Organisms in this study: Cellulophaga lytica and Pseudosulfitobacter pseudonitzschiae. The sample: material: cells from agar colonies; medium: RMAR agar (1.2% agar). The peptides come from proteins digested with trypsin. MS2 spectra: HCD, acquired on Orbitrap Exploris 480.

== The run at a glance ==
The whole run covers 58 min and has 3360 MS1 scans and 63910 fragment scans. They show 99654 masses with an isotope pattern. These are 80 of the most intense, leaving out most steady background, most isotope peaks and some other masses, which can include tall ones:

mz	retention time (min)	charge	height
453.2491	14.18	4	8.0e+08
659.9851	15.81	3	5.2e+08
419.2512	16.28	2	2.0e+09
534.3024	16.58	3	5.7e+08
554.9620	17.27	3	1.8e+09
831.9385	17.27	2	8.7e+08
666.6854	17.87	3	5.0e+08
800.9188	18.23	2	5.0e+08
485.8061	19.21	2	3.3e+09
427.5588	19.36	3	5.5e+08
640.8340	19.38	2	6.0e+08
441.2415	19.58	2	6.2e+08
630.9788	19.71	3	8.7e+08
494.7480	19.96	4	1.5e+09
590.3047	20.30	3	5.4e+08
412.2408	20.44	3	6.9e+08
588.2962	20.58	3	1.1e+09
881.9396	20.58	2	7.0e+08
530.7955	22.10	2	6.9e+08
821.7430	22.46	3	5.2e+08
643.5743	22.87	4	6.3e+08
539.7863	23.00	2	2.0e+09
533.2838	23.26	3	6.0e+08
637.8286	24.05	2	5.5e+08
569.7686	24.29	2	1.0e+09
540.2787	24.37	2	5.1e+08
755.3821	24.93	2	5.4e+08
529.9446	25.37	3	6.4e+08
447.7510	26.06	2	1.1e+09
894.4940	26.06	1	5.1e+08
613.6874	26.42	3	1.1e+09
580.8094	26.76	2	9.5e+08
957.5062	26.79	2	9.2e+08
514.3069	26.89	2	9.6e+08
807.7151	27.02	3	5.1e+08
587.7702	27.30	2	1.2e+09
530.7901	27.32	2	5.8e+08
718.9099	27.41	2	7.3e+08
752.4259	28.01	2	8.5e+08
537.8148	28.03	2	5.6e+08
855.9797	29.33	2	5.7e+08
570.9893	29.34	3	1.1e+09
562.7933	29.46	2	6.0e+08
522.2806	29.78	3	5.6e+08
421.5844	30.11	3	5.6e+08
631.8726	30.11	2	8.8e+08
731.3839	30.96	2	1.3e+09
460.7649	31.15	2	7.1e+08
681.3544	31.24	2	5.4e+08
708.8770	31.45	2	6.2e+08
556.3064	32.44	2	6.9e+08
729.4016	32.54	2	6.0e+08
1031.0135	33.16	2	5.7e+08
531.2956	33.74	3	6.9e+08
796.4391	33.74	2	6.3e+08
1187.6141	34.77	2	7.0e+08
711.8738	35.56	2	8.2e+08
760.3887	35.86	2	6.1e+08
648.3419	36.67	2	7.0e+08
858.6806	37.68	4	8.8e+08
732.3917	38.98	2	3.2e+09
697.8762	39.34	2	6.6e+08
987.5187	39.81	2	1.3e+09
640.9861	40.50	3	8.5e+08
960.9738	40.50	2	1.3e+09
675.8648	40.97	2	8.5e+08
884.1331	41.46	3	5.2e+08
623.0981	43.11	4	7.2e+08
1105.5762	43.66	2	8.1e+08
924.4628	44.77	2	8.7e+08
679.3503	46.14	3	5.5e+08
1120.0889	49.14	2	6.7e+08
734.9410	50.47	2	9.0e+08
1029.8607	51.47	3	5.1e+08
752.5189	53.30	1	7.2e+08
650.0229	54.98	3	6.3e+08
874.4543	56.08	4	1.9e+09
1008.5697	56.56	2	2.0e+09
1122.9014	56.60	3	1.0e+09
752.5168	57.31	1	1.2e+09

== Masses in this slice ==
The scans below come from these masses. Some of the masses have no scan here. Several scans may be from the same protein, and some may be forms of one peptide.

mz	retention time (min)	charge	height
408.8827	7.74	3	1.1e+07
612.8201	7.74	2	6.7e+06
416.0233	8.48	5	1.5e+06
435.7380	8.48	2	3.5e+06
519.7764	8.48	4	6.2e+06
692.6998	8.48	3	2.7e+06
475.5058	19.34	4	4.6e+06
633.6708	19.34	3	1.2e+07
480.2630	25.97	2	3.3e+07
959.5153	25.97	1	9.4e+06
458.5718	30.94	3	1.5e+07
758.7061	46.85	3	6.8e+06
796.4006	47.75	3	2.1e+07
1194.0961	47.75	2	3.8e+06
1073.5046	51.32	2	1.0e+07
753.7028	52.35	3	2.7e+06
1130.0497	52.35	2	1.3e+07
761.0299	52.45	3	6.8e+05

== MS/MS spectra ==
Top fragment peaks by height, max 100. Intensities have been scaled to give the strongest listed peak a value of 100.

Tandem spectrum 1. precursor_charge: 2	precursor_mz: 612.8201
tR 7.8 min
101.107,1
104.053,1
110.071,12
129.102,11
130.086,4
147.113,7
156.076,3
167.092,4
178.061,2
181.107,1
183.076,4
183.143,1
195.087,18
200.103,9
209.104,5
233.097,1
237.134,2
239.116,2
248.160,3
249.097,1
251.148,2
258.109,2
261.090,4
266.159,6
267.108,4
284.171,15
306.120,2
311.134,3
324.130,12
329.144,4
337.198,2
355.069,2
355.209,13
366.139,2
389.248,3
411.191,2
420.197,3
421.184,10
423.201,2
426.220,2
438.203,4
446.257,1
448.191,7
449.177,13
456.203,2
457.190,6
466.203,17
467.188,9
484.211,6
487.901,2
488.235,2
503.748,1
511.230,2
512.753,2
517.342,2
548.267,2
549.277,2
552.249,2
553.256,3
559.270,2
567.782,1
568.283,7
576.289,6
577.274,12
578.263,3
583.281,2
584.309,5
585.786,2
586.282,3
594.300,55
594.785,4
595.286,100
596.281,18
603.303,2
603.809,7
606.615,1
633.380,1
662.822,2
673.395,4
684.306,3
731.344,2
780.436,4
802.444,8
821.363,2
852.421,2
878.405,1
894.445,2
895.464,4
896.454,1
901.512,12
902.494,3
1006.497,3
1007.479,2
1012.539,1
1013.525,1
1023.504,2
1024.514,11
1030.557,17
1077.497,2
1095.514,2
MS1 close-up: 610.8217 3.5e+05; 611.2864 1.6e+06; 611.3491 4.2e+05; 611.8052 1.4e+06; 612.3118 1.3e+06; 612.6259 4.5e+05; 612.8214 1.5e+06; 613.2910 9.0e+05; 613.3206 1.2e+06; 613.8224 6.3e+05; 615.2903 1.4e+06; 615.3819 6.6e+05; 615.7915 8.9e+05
Labelled peaks:
| m/z | ion |
|---|---|
| 195.087 | b2 |
| 1030.557 | y9 |
| 355.209 | int RPT |
| 110.071 | imm(H) |
| 324.130 | b3 |
| 901.512 | y8 |
| 129.102 | y1-18 |
| 802.444 | y7 |
| 147.113 | y1 |
| 603.809 | precursor-18^2 |
| 584.309 | y10^2 |
| 130.086 | y1-17 |
| 167.092 | a2 |
| 673.395 | y6 |
| 248.160 | y2 |
| 337.198 | y6^2 |
| 423.201 | b4 |
| 552.249 | b5 |
| 306.120 | b3-18 |
| 446.257 | y4 |
| 1013.525 | y9-17 |
| 1012.539 | y9-18 |
| 101.107 | imm(K) |
Proposed peptide: GHEVEARPTTK
Posterior probability: 99%

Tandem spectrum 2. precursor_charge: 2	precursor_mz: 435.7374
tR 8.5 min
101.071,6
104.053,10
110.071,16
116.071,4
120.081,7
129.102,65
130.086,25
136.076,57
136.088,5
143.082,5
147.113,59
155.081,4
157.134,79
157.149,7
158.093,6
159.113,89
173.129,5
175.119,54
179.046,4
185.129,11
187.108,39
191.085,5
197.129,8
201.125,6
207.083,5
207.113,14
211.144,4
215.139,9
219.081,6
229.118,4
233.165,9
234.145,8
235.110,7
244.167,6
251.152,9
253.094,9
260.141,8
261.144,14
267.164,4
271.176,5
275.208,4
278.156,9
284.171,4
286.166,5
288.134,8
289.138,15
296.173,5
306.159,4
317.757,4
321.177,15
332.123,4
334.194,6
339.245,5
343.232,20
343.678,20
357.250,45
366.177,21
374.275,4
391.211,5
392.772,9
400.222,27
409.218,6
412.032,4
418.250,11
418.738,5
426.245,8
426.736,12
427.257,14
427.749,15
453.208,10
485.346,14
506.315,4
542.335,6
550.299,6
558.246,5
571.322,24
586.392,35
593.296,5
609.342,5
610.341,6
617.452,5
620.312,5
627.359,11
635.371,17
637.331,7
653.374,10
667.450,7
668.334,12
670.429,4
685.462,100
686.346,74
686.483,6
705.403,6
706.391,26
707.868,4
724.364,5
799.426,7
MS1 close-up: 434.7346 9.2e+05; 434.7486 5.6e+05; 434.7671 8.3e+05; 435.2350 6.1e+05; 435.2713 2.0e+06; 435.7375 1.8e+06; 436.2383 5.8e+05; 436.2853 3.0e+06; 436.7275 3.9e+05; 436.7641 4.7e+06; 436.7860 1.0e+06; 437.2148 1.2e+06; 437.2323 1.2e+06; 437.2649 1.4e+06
Labelled peaks:
| m/z | ion |
|---|---|
| 157.134 | a2 |
| 686.346 | y6 |
| 129.102 | y1-18 |
| 147.113 | y1 |
| 400.222 | y7^2 |
| 130.086 | y1-17 |
| 571.322 | y5 |
| 366.177 | int IDH |
| 343.678 | y6^2 |
| 110.071 | imm(H) |
| 321.177 | y3 |
| 426.736 | precursor-18^2 |
| 668.334 | y6-18 |
| 185.129 | b2 |
| 453.208 | int DHLS |
| 234.145 | y2 |
| 799.426 | y7 |
| 637.331 | b6 |
| 550.299 | b5 |
| 286.166 | y5^2 |
| 724.364 | b7 |
| 391.211 | y7-18^2 |
Proposed peptide: AIDHLSSK
Posterior probability: 99%
Probably co-isolated: SVVTKPIK, 2+, precursor 436.29. Ions: b2 187.108, y3 357.250, y4 485.346, y5 586.392, y6 685.462

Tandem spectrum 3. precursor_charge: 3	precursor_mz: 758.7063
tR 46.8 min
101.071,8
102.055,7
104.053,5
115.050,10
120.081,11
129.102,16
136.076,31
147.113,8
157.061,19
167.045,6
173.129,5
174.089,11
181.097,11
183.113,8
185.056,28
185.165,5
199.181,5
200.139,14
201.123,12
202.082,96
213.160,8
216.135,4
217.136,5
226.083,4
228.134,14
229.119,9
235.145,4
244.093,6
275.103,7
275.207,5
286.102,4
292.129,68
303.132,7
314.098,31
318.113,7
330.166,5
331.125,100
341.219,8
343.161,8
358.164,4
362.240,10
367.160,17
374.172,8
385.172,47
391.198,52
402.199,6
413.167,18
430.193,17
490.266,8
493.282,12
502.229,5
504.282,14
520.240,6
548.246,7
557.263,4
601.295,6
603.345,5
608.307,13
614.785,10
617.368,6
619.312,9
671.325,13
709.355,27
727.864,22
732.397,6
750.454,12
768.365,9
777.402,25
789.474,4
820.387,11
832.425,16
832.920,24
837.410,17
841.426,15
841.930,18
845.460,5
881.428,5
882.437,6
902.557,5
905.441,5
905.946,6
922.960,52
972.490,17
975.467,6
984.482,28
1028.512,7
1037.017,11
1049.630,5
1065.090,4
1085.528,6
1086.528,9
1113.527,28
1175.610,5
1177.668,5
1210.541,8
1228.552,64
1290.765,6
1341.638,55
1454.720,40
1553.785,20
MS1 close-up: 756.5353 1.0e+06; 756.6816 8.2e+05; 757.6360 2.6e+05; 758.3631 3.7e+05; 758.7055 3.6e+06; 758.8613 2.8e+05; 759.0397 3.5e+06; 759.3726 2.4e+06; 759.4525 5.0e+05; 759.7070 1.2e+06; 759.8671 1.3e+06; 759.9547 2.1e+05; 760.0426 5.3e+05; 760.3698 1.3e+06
Labelled peaks:
| m/z | ion |
|---|---|
| 331.125 | b3 |
| 202.082 | b2 |
| 292.129 | int YQ |
| 1228.552 | y10 |
| 1341.638 | y11 |
| 391.198 | int VYQ |
| 922.960 | y15^2 |
| 1454.720 | y12 |
| 314.098 | b3-17 |
| 136.076 | imm(Y) |
| 984.482 | y8 |
| 185.056 | b2-17 |
| 1113.527 | y9 |
| 709.355 | y6 |
| 777.402 | y13^2 |
| 832.920 | y14-17^2 |
| 727.864 | y12^2 |
| 1553.785 | y13 |
| 413.167 | b4-17 |
| 841.930 | y14^2 13C |
| 430.193 | b4 |
| 972.490 | y16^2 |
| 837.410 | y7 |
| 129.102 | y1-18 |
| 832.425 | y14-18^2 |
| 841.426 | y14^2 |
| 504.282 | int YQVL |
| 228.134 | int QV |
| 200.139 | int QV-28 |
| 671.325 | y11^2 |
| 608.307 | y5 |
| 201.123 | int EV-28 |
| 493.282 | y4 |
| 1037.017 | y17^2 |
| 120.081 | imm(F) |
| 174.089 | a2 |
| 820.387 | b7 |
| 614.785 | y10^2 |
| 362.240 | y3 |
| 229.119 | int EV |
| 341.219 | int QVL |
| 147.113 | y1 |
| 213.160 | int VL |
| 343.161 | int NEV |
| 101.071 | imm(Q) |
| 490.266 | int VYQV |
| 1210.541 | y10-18 |
| 1028.512 | y17-17^2 |
| 102.055 | imm(E) |
| 303.132 | a3 |
| 1085.528 | y18-17^2 |
| 244.093 | int NE |
| 402.199 | a4 |
| 520.240 | int EVYQ |
| 104.053 | imm(M) |
| 185.165 | int VL-28 |
| 275.207 | y2 |
| 226.083 | int NE-18 |
| 557.263 | y9^2 |
| 216.135 | int SK |
Proposed peptide: SNEVYQVLLDEFQTDMSKK
Posterior probability: 99%

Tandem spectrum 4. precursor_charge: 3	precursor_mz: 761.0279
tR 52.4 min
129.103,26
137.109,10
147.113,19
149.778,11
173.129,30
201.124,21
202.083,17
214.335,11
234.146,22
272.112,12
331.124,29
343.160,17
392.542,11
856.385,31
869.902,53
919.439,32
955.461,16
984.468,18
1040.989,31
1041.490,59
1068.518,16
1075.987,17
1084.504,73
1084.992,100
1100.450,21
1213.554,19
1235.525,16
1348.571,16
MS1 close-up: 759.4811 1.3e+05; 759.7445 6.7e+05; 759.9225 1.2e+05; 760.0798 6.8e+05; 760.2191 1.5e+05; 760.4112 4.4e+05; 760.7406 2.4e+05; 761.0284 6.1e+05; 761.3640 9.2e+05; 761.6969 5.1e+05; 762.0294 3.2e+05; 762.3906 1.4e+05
Labelled peaks: no ion series assigned
Proposed peptide: unidentified

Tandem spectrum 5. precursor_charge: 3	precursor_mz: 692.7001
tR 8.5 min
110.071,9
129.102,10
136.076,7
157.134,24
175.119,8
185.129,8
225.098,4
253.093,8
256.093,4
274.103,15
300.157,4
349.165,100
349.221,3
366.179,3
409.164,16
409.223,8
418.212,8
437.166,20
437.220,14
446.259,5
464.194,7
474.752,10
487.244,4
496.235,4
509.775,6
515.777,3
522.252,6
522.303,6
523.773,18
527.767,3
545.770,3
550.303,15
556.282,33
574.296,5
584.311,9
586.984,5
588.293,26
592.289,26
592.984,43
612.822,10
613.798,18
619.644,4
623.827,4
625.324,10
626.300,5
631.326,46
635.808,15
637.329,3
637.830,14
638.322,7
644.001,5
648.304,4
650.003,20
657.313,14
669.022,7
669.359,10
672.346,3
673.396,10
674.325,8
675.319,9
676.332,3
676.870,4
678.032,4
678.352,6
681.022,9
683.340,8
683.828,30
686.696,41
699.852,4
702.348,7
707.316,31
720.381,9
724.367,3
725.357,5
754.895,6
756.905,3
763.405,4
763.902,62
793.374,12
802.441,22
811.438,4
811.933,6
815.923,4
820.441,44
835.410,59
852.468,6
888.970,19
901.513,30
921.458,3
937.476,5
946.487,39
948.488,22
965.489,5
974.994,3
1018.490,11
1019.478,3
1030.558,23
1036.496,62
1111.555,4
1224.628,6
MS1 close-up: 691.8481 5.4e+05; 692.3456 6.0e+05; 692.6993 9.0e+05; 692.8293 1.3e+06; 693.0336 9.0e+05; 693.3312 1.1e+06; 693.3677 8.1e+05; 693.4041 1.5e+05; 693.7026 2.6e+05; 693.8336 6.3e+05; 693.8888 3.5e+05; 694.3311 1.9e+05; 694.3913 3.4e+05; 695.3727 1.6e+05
Against scan 1, this peptide measures about 851.45 Da heavier. The peaks in common include that scan's y4, y6, y7, y8, y9 and y10^2.
Labelled peaks:
| m/z | ion |
|---|---|
| 763.902 | y14^2 |
| 631.326 | y17^3 |
| 820.441 | y15^2 |
| 592.984 | y16^3 |
| 686.696 | precursor-18^3 |
| 946.487 | y17^2 |
| 901.513 | y8 |
| 588.293 | b11^2 |
| 157.134 | a2 |
| 1030.558 | y9 |
| 802.441 | y7 |
| 888.970 | y16^2 |
| 523.773 | b10^2 |
| 550.303 | b5 |
| 637.830 | b12^2 |
| 437.220 | b4 |
| 129.102 | y1-18 |
| 612.822 | y11^2 |
| 673.396 | y6 |
| 669.359 | y18^3 13C |
| 720.381 | y13^2 |
| 584.311 | y10^2 |
| 110.071 | imm(H) |
| 185.129 | b2 |
| 418.212 | b8-17^2 |
| 409.223 | a4 |
| 669.022 | y18^3 |
| 702.348 | b13^2 |
| 811.933 | y15-17^2 |
| 522.303 | a5 |
| 1224.628 | y11 |
| 852.468 | b8 |
| 754.895 | y14-18^2 |
| 446.259 | y4 |
| 937.476 | y17-18^2 |
| 965.489 | b18^2 |
| 300.157 | b3 |
| 811.438 | y15-18^2 |
| 815.923 | b15^2 |
| 676.870 | y12^2 |
| 724.367 | b7 |
| 366.179 | int IDH |
| 637.329 | b6 |
| 515.777 | y9^2 |
Proposed peptide: AIDHLSSKGHEVEARPTTK
Posterior probability: 99%

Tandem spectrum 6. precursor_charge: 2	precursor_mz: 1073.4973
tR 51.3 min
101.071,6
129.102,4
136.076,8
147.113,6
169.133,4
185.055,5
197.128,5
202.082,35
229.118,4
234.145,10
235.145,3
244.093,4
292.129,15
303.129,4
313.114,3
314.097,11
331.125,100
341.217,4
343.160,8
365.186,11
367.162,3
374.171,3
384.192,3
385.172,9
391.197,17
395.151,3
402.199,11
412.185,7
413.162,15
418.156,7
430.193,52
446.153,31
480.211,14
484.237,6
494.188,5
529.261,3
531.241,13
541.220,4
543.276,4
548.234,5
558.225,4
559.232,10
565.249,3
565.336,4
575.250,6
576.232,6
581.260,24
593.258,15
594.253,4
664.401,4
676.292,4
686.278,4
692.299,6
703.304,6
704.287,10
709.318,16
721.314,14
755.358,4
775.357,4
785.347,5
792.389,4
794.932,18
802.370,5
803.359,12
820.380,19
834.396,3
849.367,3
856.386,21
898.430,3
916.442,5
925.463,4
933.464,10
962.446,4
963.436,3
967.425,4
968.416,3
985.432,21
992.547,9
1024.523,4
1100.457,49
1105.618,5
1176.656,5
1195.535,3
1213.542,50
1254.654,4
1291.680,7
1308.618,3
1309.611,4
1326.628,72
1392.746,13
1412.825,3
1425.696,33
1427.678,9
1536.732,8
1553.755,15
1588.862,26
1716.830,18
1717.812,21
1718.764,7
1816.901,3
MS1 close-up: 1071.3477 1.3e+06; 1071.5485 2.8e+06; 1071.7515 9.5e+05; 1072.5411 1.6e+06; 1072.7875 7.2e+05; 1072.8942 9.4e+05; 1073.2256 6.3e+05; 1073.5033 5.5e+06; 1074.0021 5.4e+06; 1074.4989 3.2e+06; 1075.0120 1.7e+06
Relative to scan 3, this peptide measures about 128.12 Da lighter. Shared peaks include that scan's b2, b3, b4, b7 and y1. Moved by the same mass: scan 3's y9 to 985.432 (y8 here), y10 to 1100.457 (y9 here), y11 to 1213.542 (y10 here), y12 to 1326.628 (y11 here), y13 to 1425.696 (y12 here).
Labelled peaks:
| m/z | ion |
|---|---|
| 331.125 | b3 |
| 1326.628 | y11 |
| 430.193 | b4 |
| 1213.542 | y10 |
| 1100.457 | y9 |
| 202.082 | b2 |
| 1425.696 | y12 |
| 581.260 | y5 |
| 856.386 | y7 |
| 985.432 | y8 |
| 820.380 | b7 |
| 1716.830 | y14 |
| 391.197 | int VYQ |
| 709.318 | y6 |
| 292.129 | int YQ |
| 593.258 | b5 |
| 1553.755 | y13 |
| 480.211 | y4 |
| 721.314 | b6 |
| 803.359 | b7-17 |
| 402.199 | a4 |
| 365.186 | y3 |
| 314.097 | b3-17 |
| 933.464 | b8 |
| 704.287 | b6-17 |
| 234.145 | y2 |
| 1536.732 | y13-17 |
| 343.160 | int NEV |
| 136.076 | imm(Y) |
| 412.185 | b4-18 |
| 692.299 | y6-17 |
| 147.113 | y1 |
| 101.071 | imm(Q) |
| 575.250 | b5-18 |
| 576.232 | b5-17 |
| 703.304 | b6-18 |
| 802.370 | b7-18 |
| 916.442 | b8-17 |
| 185.055 | b2-17 |
| 129.102 | y1-18 |
| 1309.611 | y11-17 |
| 244.093 | int NE |
| 229.118 | int EV |
| 792.389 | a7 |
| 341.217 | int QVL |
| 967.425 | y8-18 |
| 303.129 | a3 |
| 1308.618 | y11-18 |
| 1195.535 | y10-18 |
| 313.114 | b3-18 |
Proposed peptide: SNEVYQVLLDEFQTDMSK
Posterior probability: 90%

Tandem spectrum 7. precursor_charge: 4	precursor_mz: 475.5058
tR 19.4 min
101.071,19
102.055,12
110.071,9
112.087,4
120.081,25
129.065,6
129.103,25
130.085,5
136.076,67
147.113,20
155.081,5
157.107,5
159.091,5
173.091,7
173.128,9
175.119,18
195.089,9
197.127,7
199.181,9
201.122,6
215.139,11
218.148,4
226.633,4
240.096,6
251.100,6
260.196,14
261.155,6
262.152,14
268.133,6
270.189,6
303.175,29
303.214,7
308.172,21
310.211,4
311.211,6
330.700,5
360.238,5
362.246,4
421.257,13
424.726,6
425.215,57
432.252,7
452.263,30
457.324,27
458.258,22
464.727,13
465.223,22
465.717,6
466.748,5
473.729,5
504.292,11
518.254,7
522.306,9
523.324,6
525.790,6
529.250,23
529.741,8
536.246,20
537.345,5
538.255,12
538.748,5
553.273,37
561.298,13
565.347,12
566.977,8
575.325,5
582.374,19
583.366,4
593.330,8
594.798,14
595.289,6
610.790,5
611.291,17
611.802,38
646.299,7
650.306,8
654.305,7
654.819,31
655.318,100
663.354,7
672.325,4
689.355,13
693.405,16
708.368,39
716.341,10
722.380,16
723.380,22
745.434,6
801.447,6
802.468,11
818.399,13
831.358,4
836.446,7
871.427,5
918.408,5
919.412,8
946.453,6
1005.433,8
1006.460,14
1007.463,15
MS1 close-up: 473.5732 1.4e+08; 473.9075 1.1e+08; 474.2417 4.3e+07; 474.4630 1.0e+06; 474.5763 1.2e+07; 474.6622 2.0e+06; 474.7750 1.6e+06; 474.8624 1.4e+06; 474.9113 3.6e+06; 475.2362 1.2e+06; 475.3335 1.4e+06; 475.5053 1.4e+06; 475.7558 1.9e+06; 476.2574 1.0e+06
Labelled peaks:
| m/z | ion |
|---|---|
| 452.263 | b4-18 |
| 529.250 | y8-18^2 |
| 465.223 | y7-17^2 |
| 101.071 | imm(Q) |
| 175.119 | y1 |
| 693.405 | b6-18 |
| 594.798 | y9^2 |
| 689.355 | y5 |
| 464.727 | y7-18^2 |
| 561.298 | y4 |
| 818.399 | y6 |
| 538.255 | y8^2 |
| 565.347 | b5-18 |
| 102.055 | a1 |
| 650.306 | y10-17^2 |
| 566.977 | y13^3 |
| 529.741 | y8-17^2 |
| 432.252 | y3 |
| 173.091 | a2 |
| 303.214 | y2 |
| 946.453 | y7 |
| 157.107 | y1-18 |
| 473.729 | y7^2 |
| 583.366 | b5 |
| 112.087 | imm(R-17) |
| 226.633 | b4-18^2 |
| 672.325 | y5-17 |
Proposed peptide: EALRLQLEQEQEEKR
Posterior probability: 99%
Probably co-isolated: GHILTADYQYSR, 3+, precursor 475.24. Ions: b2 195.089, y2 262.152, b3 308.172, b4 421.257, y3 425.215, b5 522.306, y4 553.273, b7 708.368, y6 831.358, b8 871.427

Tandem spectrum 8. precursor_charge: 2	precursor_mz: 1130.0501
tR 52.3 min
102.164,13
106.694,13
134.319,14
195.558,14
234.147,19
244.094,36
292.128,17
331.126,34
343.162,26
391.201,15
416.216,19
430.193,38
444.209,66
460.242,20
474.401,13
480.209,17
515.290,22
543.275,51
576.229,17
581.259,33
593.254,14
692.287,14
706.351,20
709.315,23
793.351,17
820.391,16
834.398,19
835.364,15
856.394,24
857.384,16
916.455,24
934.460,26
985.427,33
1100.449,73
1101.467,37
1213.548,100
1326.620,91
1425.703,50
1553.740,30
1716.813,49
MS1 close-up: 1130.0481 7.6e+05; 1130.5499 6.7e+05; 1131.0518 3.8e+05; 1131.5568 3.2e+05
Against scan 6, the neutral mass is about 113.11 Da heavier. Recurring here: that scan's y7, y8, y9, y10, y11, y12, y13 and y14. Moved by the same mass: that scan's b5 to 706.351 (b6 here).
Labelled peaks:
| m/z | ion |
|---|---|
| 1213.548 | y10 |
| 1326.620 | y11 |
| 1100.449 | y9 |
| 444.209 | b4 |
| 543.275 | b5 |
| 1425.703 | y12 |
| 1716.813 | y14 |
| 430.193 | int SNEV |
| 244.094 | int NE |
| 331.126 | int SNE |
| 985.427 | y8 |
| 581.259 | y5 |
| 1553.740 | y13 |
| 343.162 | int NEV |
| 916.455 | b8-17 |
| 856.394 | y7 |
| 709.315 | y6 |
| 706.351 | b6 |
| 834.398 | b7 |
| 416.216 | a4 |
| 234.147 | y2 |
| 480.209 | y4 |
| 292.128 | int YQ |
| 692.287 | y6-17 |
Proposed peptide: ISNEVYQVLLDEFQTDMSK
Posterior probability: 99%

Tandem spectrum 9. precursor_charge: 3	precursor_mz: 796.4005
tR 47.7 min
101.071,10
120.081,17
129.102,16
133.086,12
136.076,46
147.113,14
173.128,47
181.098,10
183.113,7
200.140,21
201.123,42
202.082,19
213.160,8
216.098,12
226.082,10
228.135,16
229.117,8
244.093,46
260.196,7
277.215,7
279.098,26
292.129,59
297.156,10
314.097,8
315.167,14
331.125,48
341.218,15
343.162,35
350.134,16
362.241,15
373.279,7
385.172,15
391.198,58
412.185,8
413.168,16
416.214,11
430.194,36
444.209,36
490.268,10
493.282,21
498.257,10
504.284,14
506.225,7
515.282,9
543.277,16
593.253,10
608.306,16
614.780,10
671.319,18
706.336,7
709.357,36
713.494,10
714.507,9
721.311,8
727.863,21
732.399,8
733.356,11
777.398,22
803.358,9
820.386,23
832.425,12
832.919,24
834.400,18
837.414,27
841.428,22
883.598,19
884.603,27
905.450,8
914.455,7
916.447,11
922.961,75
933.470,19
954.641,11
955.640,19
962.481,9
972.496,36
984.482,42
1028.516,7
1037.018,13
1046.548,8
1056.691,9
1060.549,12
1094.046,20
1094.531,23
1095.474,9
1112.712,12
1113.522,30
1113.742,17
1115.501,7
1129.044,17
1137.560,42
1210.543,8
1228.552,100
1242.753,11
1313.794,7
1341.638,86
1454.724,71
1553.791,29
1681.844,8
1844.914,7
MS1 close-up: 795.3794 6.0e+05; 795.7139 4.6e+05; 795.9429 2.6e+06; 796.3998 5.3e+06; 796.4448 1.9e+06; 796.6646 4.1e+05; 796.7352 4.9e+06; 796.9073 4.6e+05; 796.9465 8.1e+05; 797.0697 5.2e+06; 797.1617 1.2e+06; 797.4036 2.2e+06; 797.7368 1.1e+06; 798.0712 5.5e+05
Compared with scan 3, the neutral mass is about 113.08 Da heavier. Shared peaks include that scan's y12, y12^2, y13, y13^2, y14^2, y15^2, y16^2 and y17^2. Moved by the same mass: that scan's b2 to 315.167 (b3 here), b3 to 444.209 (b4 here), b4 to 543.277 (b5 here), b7 to 933.470 (b8 here).
Labelled peaks:
| m/z | ion |
|---|---|
| 1228.552 | y10 |
| 1341.638 | y11 |
| 922.961 | y15^2 |
| 1454.724 | y12 |
| 292.129 | int YQ |
| 391.198 | int VYQ |
| 331.125 | int SNE |
| 173.128 | a2 |
| 244.093 | int NE |
| 136.076 | imm(Y) |
| 984.482 | y8 |
| 201.123 | b2 |
| 1137.560 | y19^2 |
| 709.357 | y6 |
| 430.194 | int SNEV |
| 444.209 | b4 |
| 972.496 | y16^2 |
| 343.162 | int NEV |
| 1113.522 | y9 |
| 1553.791 | y13 |
| 837.414 | y7 |
| 832.919 | y14-17^2 |
| 820.386 | y7-17 |
| 841.428 | y14^2 |
| 777.398 | y13^2 |
| 493.282 | y4 |
| 200.140 | int QV-28 |
| 727.863 | y12^2 |
| 1094.046 | y18^2 |
| 202.082 | int SN |
| 933.470 | b8 |
| 834.400 | b7 |
| 671.319 | y11^2 |
| 120.081 | imm(F) |
| 1129.044 | y19-17^2 |
| 608.306 | y5 |
| 543.277 | b5 |
| 129.102 | y1-18 |
| 228.135 | int QV |
| 341.218 | int QVL |
| 362.241 | y3 |
| 315.167 | b3 |
| 147.113 | y1 |
| 504.284 | int YQVL |
| 1037.018 | y17^2 |
| 832.425 | y14-18^2 |
| 216.098 | int NE-28 |
| 416.214 | a4 |
| 916.447 | b8-17 |
| 101.071 | imm(Q) |
| 297.156 | b3-18 |
| 490.268 | int VYQV |
| 226.082 | int NE-18 |
| 614.780 | y10^2 |
| 515.282 | a5 |
| 1046.548 | b9 |
| 229.117 | int EV |
| 1681.844 | y14 |
| 1210.543 | y10-18 |
| 213.160 | int VL |
| 506.225 | int NEVY |
| 706.336 | b6 |
| 1844.914 | y15 |
| 183.113 | b2-18 |
| 914.455 | y15-17^2 |
Proposed peptide: ISNEVYQVLLDEFQTDMSKK
Posterior probability: 99%

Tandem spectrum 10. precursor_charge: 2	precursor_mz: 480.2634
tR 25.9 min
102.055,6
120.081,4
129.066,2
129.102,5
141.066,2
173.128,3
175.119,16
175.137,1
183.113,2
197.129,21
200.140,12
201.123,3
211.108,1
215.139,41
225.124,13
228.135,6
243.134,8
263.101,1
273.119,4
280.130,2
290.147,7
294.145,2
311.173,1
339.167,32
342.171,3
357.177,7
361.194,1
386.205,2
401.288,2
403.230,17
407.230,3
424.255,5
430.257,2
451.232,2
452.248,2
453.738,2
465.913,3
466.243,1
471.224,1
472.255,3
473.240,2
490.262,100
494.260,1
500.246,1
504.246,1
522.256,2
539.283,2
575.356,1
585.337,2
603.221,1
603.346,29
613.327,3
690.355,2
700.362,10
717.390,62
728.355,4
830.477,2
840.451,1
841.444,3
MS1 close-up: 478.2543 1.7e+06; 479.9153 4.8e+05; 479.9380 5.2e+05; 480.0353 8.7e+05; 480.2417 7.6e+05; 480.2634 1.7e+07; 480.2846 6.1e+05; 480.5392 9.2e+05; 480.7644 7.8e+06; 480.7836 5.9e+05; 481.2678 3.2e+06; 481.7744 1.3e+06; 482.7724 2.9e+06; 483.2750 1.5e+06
Labelled peaks:
| m/z | ion |
|---|---|
| 490.262 | y4 |
| 717.390 | y6 |
| 215.139 | a2 |
| 339.167 | b3-18 |
| 603.346 | y5 |
| 403.230 | y3 |
| 175.119 | y1 |
| 225.124 | b2-18 |
| 200.140 | int LN-28 |
| 700.362 | y6-17 |
| 243.134 | b2 |
| 357.177 | b3 |
| 290.147 | y2 |
| 228.135 | int LN |
| 102.055 | a1 |
| 273.119 | y2-17 |
| 407.230 | y7-17^2 |
| 201.123 | int IS |
| 173.128 | int IS-28 |
| 472.255 | y4-18 |
| 830.477 | y7 |
| 473.240 | y4-17 |
| 183.113 | int IS-18 |
| 386.205 | y3-17 |
| 452.248 | b4-18 |
| 585.337 | y5-18 |
| 539.283 | b5-18 |
Proposed peptide: ELNISLDR
Posterior probability: 99%

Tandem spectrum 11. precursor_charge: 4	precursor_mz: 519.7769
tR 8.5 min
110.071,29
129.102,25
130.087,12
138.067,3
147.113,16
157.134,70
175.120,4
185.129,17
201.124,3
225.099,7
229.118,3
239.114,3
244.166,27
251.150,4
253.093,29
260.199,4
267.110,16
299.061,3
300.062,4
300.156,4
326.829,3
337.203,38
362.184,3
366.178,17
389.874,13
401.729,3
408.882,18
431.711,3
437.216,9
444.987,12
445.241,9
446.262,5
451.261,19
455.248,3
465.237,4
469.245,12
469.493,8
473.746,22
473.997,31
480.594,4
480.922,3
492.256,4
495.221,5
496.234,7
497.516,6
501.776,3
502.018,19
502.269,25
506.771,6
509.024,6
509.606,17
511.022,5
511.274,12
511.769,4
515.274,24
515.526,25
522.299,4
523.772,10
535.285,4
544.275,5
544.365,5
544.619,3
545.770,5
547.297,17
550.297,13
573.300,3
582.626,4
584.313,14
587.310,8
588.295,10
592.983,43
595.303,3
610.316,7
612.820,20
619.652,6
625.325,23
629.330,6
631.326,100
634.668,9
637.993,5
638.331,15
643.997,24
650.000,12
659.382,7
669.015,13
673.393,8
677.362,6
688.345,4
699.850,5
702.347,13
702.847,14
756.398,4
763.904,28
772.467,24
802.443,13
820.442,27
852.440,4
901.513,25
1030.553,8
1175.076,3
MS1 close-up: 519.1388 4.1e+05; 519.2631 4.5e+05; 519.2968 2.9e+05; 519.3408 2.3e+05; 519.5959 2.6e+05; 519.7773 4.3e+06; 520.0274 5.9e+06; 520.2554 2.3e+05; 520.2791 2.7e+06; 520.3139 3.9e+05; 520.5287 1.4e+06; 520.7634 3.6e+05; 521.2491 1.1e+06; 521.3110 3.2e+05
The same neutral mass as scan 5, at another charge and at about the same time. Recurring here: that scan's y9, y10^2, y11^2, y14^2, y15^2, y16^3, y17^3 and y18^3.
Labelled peaks:
| m/z | ion |
|---|---|
| 631.326 | y17^3 |
| 157.134 | a2 |
| 592.983 | y16^3 |
| 337.203 | y6^2 |
| 473.997 | y17^4 13C |
| 253.093 | int DH |
| 110.071 | imm(H) |
| 763.904 | y14^2 |
| 820.442 | y15^2 |
| 901.513 | y8 |
| 515.526 | precursor-17^4 |
| 502.269 | y18^4 13C |
| 129.102 | y1-18 |
| 643.997 | b18^3 |
| 515.274 | precursor-18^4 |
| 473.746 | y17^4 |
| 612.820 | y11^2 |
| 451.261 | y8^2 |
| 502.018 | y18^4 |
| 408.882 | y11^3 |
| 366.178 | int IDH |
| 547.297 | y15^3 |
| 185.129 | b2 |
| 509.606 | y14^3 |
| 147.113 | y1 |
| 267.110 | int HE |
| 584.313 | y10^2 |
| 702.847 | b13^2 13C |
| 669.015 | y18^3 |
| 802.443 | y7 |
| 389.874 | y10^3 |
| 702.347 | b13^2 |
| 550.297 | b5 |
| 130.087 | y1-17 |
| 444.987 | y16^4 |
| 588.295 | b11^2 |
| 523.772 | b10^2 |
| 437.216 | b4 |
| 445.241 | y16^4 13C |
| 673.393 | y6 |
| 1030.553 | y9 |
| 225.099 | int DH-28 |
| 610.316 | b17^3 |
| 506.771 | y9-18^2 |
| 495.221 | int HEVE |
| 446.262 | y4 |
| 544.275 | b15^3 |
| 480.594 | y13^3 |
| 300.156 | b3 |
| 492.256 | b14^3 |
| 251.150 | int HL |
| 455.248 | b9^2 |
| 239.114 | int HE-28 |
| 229.118 | int ID |
| 401.729 | y7^2 |
| 201.124 | int LS |
Proposed peptide: AIDHLSSKGHEVEARPTTK
Posterior probability: 99%

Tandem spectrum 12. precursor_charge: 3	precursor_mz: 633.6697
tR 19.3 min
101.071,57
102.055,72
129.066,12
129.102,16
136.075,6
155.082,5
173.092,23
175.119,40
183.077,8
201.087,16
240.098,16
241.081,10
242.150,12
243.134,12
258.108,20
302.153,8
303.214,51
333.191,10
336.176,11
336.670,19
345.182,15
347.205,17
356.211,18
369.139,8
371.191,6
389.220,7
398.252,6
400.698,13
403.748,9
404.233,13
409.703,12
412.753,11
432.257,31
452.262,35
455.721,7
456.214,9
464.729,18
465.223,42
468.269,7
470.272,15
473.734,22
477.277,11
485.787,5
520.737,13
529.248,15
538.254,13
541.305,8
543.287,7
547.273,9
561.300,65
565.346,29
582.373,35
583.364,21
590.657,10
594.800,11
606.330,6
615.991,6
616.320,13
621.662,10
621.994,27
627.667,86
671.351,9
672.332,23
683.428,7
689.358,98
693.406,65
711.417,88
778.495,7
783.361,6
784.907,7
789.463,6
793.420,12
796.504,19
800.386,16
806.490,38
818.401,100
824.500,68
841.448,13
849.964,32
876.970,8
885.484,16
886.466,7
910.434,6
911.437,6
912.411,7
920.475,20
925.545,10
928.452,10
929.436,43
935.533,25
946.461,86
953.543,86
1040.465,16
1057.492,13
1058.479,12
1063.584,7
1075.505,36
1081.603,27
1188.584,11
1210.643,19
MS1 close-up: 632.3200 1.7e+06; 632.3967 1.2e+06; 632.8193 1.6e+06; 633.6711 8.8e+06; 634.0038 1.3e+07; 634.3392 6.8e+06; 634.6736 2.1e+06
The same neutral mass as scan 7, at another charge and at about the same time. The peaks in common include scan 7's y3, y4, y5, y6, y7, y7^2, y8^2 and y9^2.
Labelled peaks:
| m/z | ion |
|---|---|
| 818.401 | y6 |
| 689.358 | y5 |
| 711.417 | b6 |
| 953.543 | b8 |
| 946.461 | y7 |
| 627.667 | precursor-18^3 |
| 102.055 | a1 |
| 824.500 | b7 |
| 693.406 | b6-18 |
| 561.300 | y4 |
| 101.071 | imm(Q) |
| 303.214 | y2 |
| 929.436 | y7-17 |
| 465.223 | y7-17^2 |
| 175.119 | y1 |
| 806.490 | b7-18 |
| 1075.505 | y8 |
| 452.262 | b4-18 |
| 849.964 | y13^2 |
| 432.257 | y3 |
| 565.346 | b5-18 |
| 1081.603 | b9 |
| 935.533 | b8-18 |
| 173.092 | a2 |
| 672.332 | y5-17 |
| 473.734 | y7^2 |
| 258.108 | int EQ |
| 336.670 | y5-17^2 |
| 796.504 | a7 |
| 1210.643 | b10 |
| 464.729 | y7-18^2 |
| 356.211 | b6^2 |
| 347.205 | b6-18^2 |
| 800.386 | y6-18 |
| 201.087 | b2 |
| 885.484 | y14^2 |
| 240.098 | int EQ-18 |
| 345.182 | y5^2 |
| 529.248 | y8-18^2 |
| 470.272 | b4 |
| 841.448 | y13-17^2 |
| 400.698 | y6-18^2 |
| 1057.492 | y8-18 |
| 538.254 | y8^2 |
| 1058.479 | y8-17 |
| 242.150 | int LQ |
| 243.134 | int LE |
| 793.420 | y12^2 |
| 409.703 | y6^2 |
| 477.277 | b8^2 |
| 594.800 | y9^2 |
| 1188.584 | y9 |
| 336.176 | y5-18^2 |
| 412.753 | b7^2 |
| 928.452 | y7-18 |
| 925.545 | a8 |
| 590.657 | y14^3 |
| 403.748 | b7-18^2 |
| 671.351 | y5-18 |
| 541.305 | b9^2 |
| 183.077 | b2-18 |
| 876.970 | y14-17^2 |
| 468.269 | b8-18^2 |
| 784.907 | y12-17^2 |
| 543.287 | y4-18 |
| 1063.584 | b9-18 |
| 398.252 | int RLQ |
| 371.191 | int QLE |
Proposed peptide: EALRLQLEQEQEEKR
Posterior probability: 99%

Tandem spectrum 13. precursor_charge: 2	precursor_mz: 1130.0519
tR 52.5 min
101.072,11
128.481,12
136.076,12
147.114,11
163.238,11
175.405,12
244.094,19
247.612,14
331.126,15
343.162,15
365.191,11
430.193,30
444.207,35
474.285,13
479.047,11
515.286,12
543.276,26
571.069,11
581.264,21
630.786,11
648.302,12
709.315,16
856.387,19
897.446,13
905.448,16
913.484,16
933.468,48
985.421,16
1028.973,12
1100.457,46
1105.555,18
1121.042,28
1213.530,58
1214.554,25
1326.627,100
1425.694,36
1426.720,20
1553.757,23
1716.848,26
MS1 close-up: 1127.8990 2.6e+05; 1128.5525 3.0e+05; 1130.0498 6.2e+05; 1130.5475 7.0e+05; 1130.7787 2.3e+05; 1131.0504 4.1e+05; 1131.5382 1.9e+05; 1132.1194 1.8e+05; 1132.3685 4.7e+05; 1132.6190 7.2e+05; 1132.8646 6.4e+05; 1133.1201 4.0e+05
Same precursor as scan 8 and at about the same time. Shared peaks include scan 8's y7, y8, y9, y10, y11, y12, y13 and y14.
Labelled peaks:
| m/z | ion |
|---|---|
| 1326.627 | y11 |
| 1213.530 | y10 |
| 933.468 | b8 |
| 1100.457 | y9 |
| 1425.694 | y12 |
| 444.207 | b4 |
| 430.193 | int SNEV |
| 1121.042 | precursor-18^2 |
| 543.276 | b5 |
| 1716.848 | y14 |
| 1553.757 | y13 |
| 581.264 | y5 |
| 856.387 | y7 |
| 244.094 | int NE |
| 709.315 | y6 |
| 985.421 | y8 |
| 343.162 | int NEV |
| 331.126 | int SNE |
| 515.286 | a5 |
| 136.076 | imm(Y) |
| 147.114 | y1 |
| 101.072 | imm(Q) |
| 365.191 | y3 |
Proposed peptide: ISNEVYQVLLDEFQTDMSK
Posterior probability: 99%

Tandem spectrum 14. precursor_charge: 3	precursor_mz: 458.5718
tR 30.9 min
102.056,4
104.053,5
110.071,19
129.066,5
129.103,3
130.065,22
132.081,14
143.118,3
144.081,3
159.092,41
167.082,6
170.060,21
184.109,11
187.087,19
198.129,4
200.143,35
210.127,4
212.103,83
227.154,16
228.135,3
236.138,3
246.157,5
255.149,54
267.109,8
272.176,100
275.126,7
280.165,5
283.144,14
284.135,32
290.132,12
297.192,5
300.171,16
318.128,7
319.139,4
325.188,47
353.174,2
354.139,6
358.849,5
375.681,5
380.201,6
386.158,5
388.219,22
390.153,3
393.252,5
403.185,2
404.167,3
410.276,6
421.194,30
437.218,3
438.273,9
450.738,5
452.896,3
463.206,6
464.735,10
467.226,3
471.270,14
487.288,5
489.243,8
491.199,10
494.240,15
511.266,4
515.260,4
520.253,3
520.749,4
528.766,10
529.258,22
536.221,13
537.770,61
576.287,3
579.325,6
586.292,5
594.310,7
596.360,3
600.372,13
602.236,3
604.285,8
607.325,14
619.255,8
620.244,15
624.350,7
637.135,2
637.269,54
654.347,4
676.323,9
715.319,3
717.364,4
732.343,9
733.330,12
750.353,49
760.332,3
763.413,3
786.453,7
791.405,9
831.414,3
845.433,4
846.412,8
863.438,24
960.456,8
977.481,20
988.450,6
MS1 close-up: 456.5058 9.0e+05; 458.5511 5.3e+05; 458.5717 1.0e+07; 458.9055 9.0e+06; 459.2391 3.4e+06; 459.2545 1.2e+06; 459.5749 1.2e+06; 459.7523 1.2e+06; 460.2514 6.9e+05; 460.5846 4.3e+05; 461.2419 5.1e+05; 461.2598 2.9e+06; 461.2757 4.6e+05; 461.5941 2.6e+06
Labelled peaks: no ion series assigned
Proposed peptide: unassigned

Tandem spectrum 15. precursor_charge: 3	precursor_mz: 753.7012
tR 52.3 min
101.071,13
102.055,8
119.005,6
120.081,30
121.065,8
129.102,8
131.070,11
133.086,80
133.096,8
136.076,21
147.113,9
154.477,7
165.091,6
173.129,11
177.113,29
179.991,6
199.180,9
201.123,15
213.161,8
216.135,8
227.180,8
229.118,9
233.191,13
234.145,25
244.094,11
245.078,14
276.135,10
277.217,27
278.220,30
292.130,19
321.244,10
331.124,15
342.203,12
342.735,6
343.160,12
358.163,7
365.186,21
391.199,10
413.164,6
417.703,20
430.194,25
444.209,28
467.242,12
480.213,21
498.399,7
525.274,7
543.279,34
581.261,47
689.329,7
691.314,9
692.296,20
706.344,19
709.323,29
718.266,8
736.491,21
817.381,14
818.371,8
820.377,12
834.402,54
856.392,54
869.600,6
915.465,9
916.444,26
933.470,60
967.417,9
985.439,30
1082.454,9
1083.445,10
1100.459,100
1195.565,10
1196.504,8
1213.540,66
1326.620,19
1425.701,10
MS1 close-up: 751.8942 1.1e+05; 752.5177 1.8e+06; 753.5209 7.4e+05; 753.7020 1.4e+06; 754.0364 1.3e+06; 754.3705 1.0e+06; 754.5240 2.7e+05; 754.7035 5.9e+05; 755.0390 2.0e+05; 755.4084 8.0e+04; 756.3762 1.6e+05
Same neutral mass as scan 8, at another charge and at about the same time. The peaks in common include that scan's y5, y6, y7, y8, y9, y10, y11 and y12.
Labelled peaks:
| m/z | ion |
|---|---|
| 1100.459 | y9 |
| 1213.540 | y10 |
| 933.470 | b8 |
| 834.402 | b7 |
| 856.392 | y7 |
| 581.261 | y5 |
| 543.279 | b5 |
| 120.081 | imm(F) |
| 985.439 | y8 |
| 709.323 | y6 |
| 444.209 | b4 |
| 916.444 | b8-17 |
| 234.145 | y2 |
| 430.194 | int SNEV |
| 136.076 | imm(Y) |
| 480.213 | y4 |
| 365.186 | y3 |
| 692.296 | y6-17 |
| 292.130 | int YQ |
| 706.344 | b6 |
| 1326.620 | y11 |
| 201.123 | b2 |
| 331.124 | int SNE |
| 245.078 | int DE |
| 817.381 | b7-17 |
| 101.071 | imm(Q) |
| 343.160 | int NEV |
| 342.203 | int LLD |
| 244.094 | int NE |
| 173.129 | a2 |
| 1425.701 | y12 |
| 1083.445 | y9-17 |
| 391.199 | int VYQ |
| 276.135 | int FQ |
| 229.118 | int EV |
| 147.113 | y1 |
| 1082.454 | y9-18 |
| 967.417 | y8-18 |
| 915.465 | b8-18 |
| 691.314 | y6-18 |
| 102.055 | imm(E) |
| 213.161 | int VL |
| 1196.504 | y10-17 |
| 216.135 | y2-18 |
| 129.102 | y1-18 |
| 525.274 | b5-18 |
| 358.163 | int LDE |
Proposed peptide: ISNEVYQVLLDEFQTDMSK
Posterior probability: 99%

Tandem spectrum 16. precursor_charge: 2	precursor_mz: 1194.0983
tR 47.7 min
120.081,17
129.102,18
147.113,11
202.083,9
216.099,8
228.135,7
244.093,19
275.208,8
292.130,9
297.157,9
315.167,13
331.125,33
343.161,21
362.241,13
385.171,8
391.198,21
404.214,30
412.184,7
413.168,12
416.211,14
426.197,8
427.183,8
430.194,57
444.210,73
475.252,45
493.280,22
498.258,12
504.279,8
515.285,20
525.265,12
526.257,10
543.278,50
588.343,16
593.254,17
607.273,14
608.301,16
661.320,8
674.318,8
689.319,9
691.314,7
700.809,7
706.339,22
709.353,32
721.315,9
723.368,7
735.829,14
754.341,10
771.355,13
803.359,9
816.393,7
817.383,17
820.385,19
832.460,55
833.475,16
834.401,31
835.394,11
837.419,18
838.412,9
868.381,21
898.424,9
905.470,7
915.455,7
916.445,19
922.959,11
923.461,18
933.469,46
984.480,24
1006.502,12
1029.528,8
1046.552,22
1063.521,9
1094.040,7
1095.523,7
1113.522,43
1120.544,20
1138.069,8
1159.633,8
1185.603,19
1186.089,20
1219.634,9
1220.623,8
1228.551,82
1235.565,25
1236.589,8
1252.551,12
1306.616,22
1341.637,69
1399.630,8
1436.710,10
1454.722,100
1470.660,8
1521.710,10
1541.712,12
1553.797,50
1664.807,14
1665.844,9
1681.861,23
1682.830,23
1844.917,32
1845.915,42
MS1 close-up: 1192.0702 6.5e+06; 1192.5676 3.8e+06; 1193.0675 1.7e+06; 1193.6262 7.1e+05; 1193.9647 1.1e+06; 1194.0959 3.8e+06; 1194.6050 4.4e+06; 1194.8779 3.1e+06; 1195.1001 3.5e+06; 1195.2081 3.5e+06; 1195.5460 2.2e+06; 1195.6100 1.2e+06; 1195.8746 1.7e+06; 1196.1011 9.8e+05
The same neutral mass as scan 9, at another charge and at about the same time. Shared peaks include scan 9's y10, y11, y12, y13, y14, y15, y15^2 and y18^2.
Labelled peaks:
| m/z | ion |
|---|---|
| 1454.722 | y12 |
| 1228.551 | y10 |
| 444.210 | b4 |
| 1341.637 | y11 |
| 430.194 | int SNEV |
| 543.278 | b5 |
| 1553.797 | y13 |
| 933.469 | b8 |
| 1113.522 | y9 |
| 1845.915 | y15 13C |
| 331.125 | int SNE |
| 709.353 | y6 |
| 1844.917 | y15 |
| 834.401 | b7 |
| 984.480 | y8 |
| 1681.861 | y14 |
| 493.280 | y4 |
| 1046.552 | b9 |
| 706.339 | b6 |
| 391.198 | int VYQ |
| 343.161 | int NEV |
| 515.285 | a5 |
| 244.093 | int NE |
| 916.445 | b8-17 |
| 820.385 | y7-17 |
| 129.102 | y1-18 |
| 923.461 | y15^2 13C |
| 837.419 | y7 |
| 120.081 | imm(F) |
| 1664.807 | y14-17 |
| 362.241 | y3 |
| 315.167 | b3 |
| 525.265 | b5-18 |
| 922.959 | y15^2 |
| 147.113 | y1 |
| 526.257 | b5-17 |
| 1436.710 | y12-18 |
| 292.130 | int YQ |
| 689.319 | b6-17 |
| 202.083 | int SN |
| 297.157 | b3-18 |
| 426.197 | b4-18 |
| 275.208 | y2 |
| 504.279 | int YQVL |
| 216.099 | int NE-28 |
| 427.183 | b4-17 |
| 1159.633 | b10 |
| 1029.528 | b9-17 |
| 1094.040 | y18^2 |
| 228.135 | int QV |
| 816.393 | b7-18 |
| 905.470 | a8 |
| 915.455 | b8-18 |
| 1095.523 | y9-18 |
Proposed peptide: ISNEVYQVLLDEFQTDMSKK
Posterior probability: 99%

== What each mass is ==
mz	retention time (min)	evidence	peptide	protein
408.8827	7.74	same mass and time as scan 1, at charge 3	GHEVEARPTTK	infB
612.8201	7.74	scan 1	GHEVEARPTTK	infB
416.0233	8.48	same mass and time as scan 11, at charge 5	AIDHLSSKGHEVEARPTTK	infB
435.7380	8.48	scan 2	AIDHLSSK	infB
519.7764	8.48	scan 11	AIDHLSSKGHEVEARPTTK	infB
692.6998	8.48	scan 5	AIDHLSSKGHEVEARPTTK	infB
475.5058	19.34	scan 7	EALRLQLEQEQEEKR	infB
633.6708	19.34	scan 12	EALRLQLEQEQEEKR	infB
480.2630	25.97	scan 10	ELNISLDR	infB
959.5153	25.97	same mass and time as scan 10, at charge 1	ELNISLDR	infB
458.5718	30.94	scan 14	no label	-
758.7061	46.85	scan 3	SNEVYQVLLDEFQTDMSKK	infB
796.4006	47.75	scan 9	ISNEVYQVLLDEFQTDMSKK	infB
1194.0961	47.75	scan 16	ISNEVYQVLLDEFQTDMSKK	infB
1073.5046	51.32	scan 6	SNEVYQVLLDEFQTDMSK	infB
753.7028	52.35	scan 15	ISNEVYQVLLDEFQTDMSK	infB
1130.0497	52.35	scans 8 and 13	ISNEVYQVLLDEFQTDMSK	infB
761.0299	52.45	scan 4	no label	-

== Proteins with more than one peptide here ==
- Scans 1, 2, 3, 5, 6, 7, 8, 9, 10, 11, 12, 13, 15 and 16: 9 peptides of Translation initiation factor IF-2 (infB, F0RCH9). These scans cover residues 15-61 and 76-90 of its 947 residues.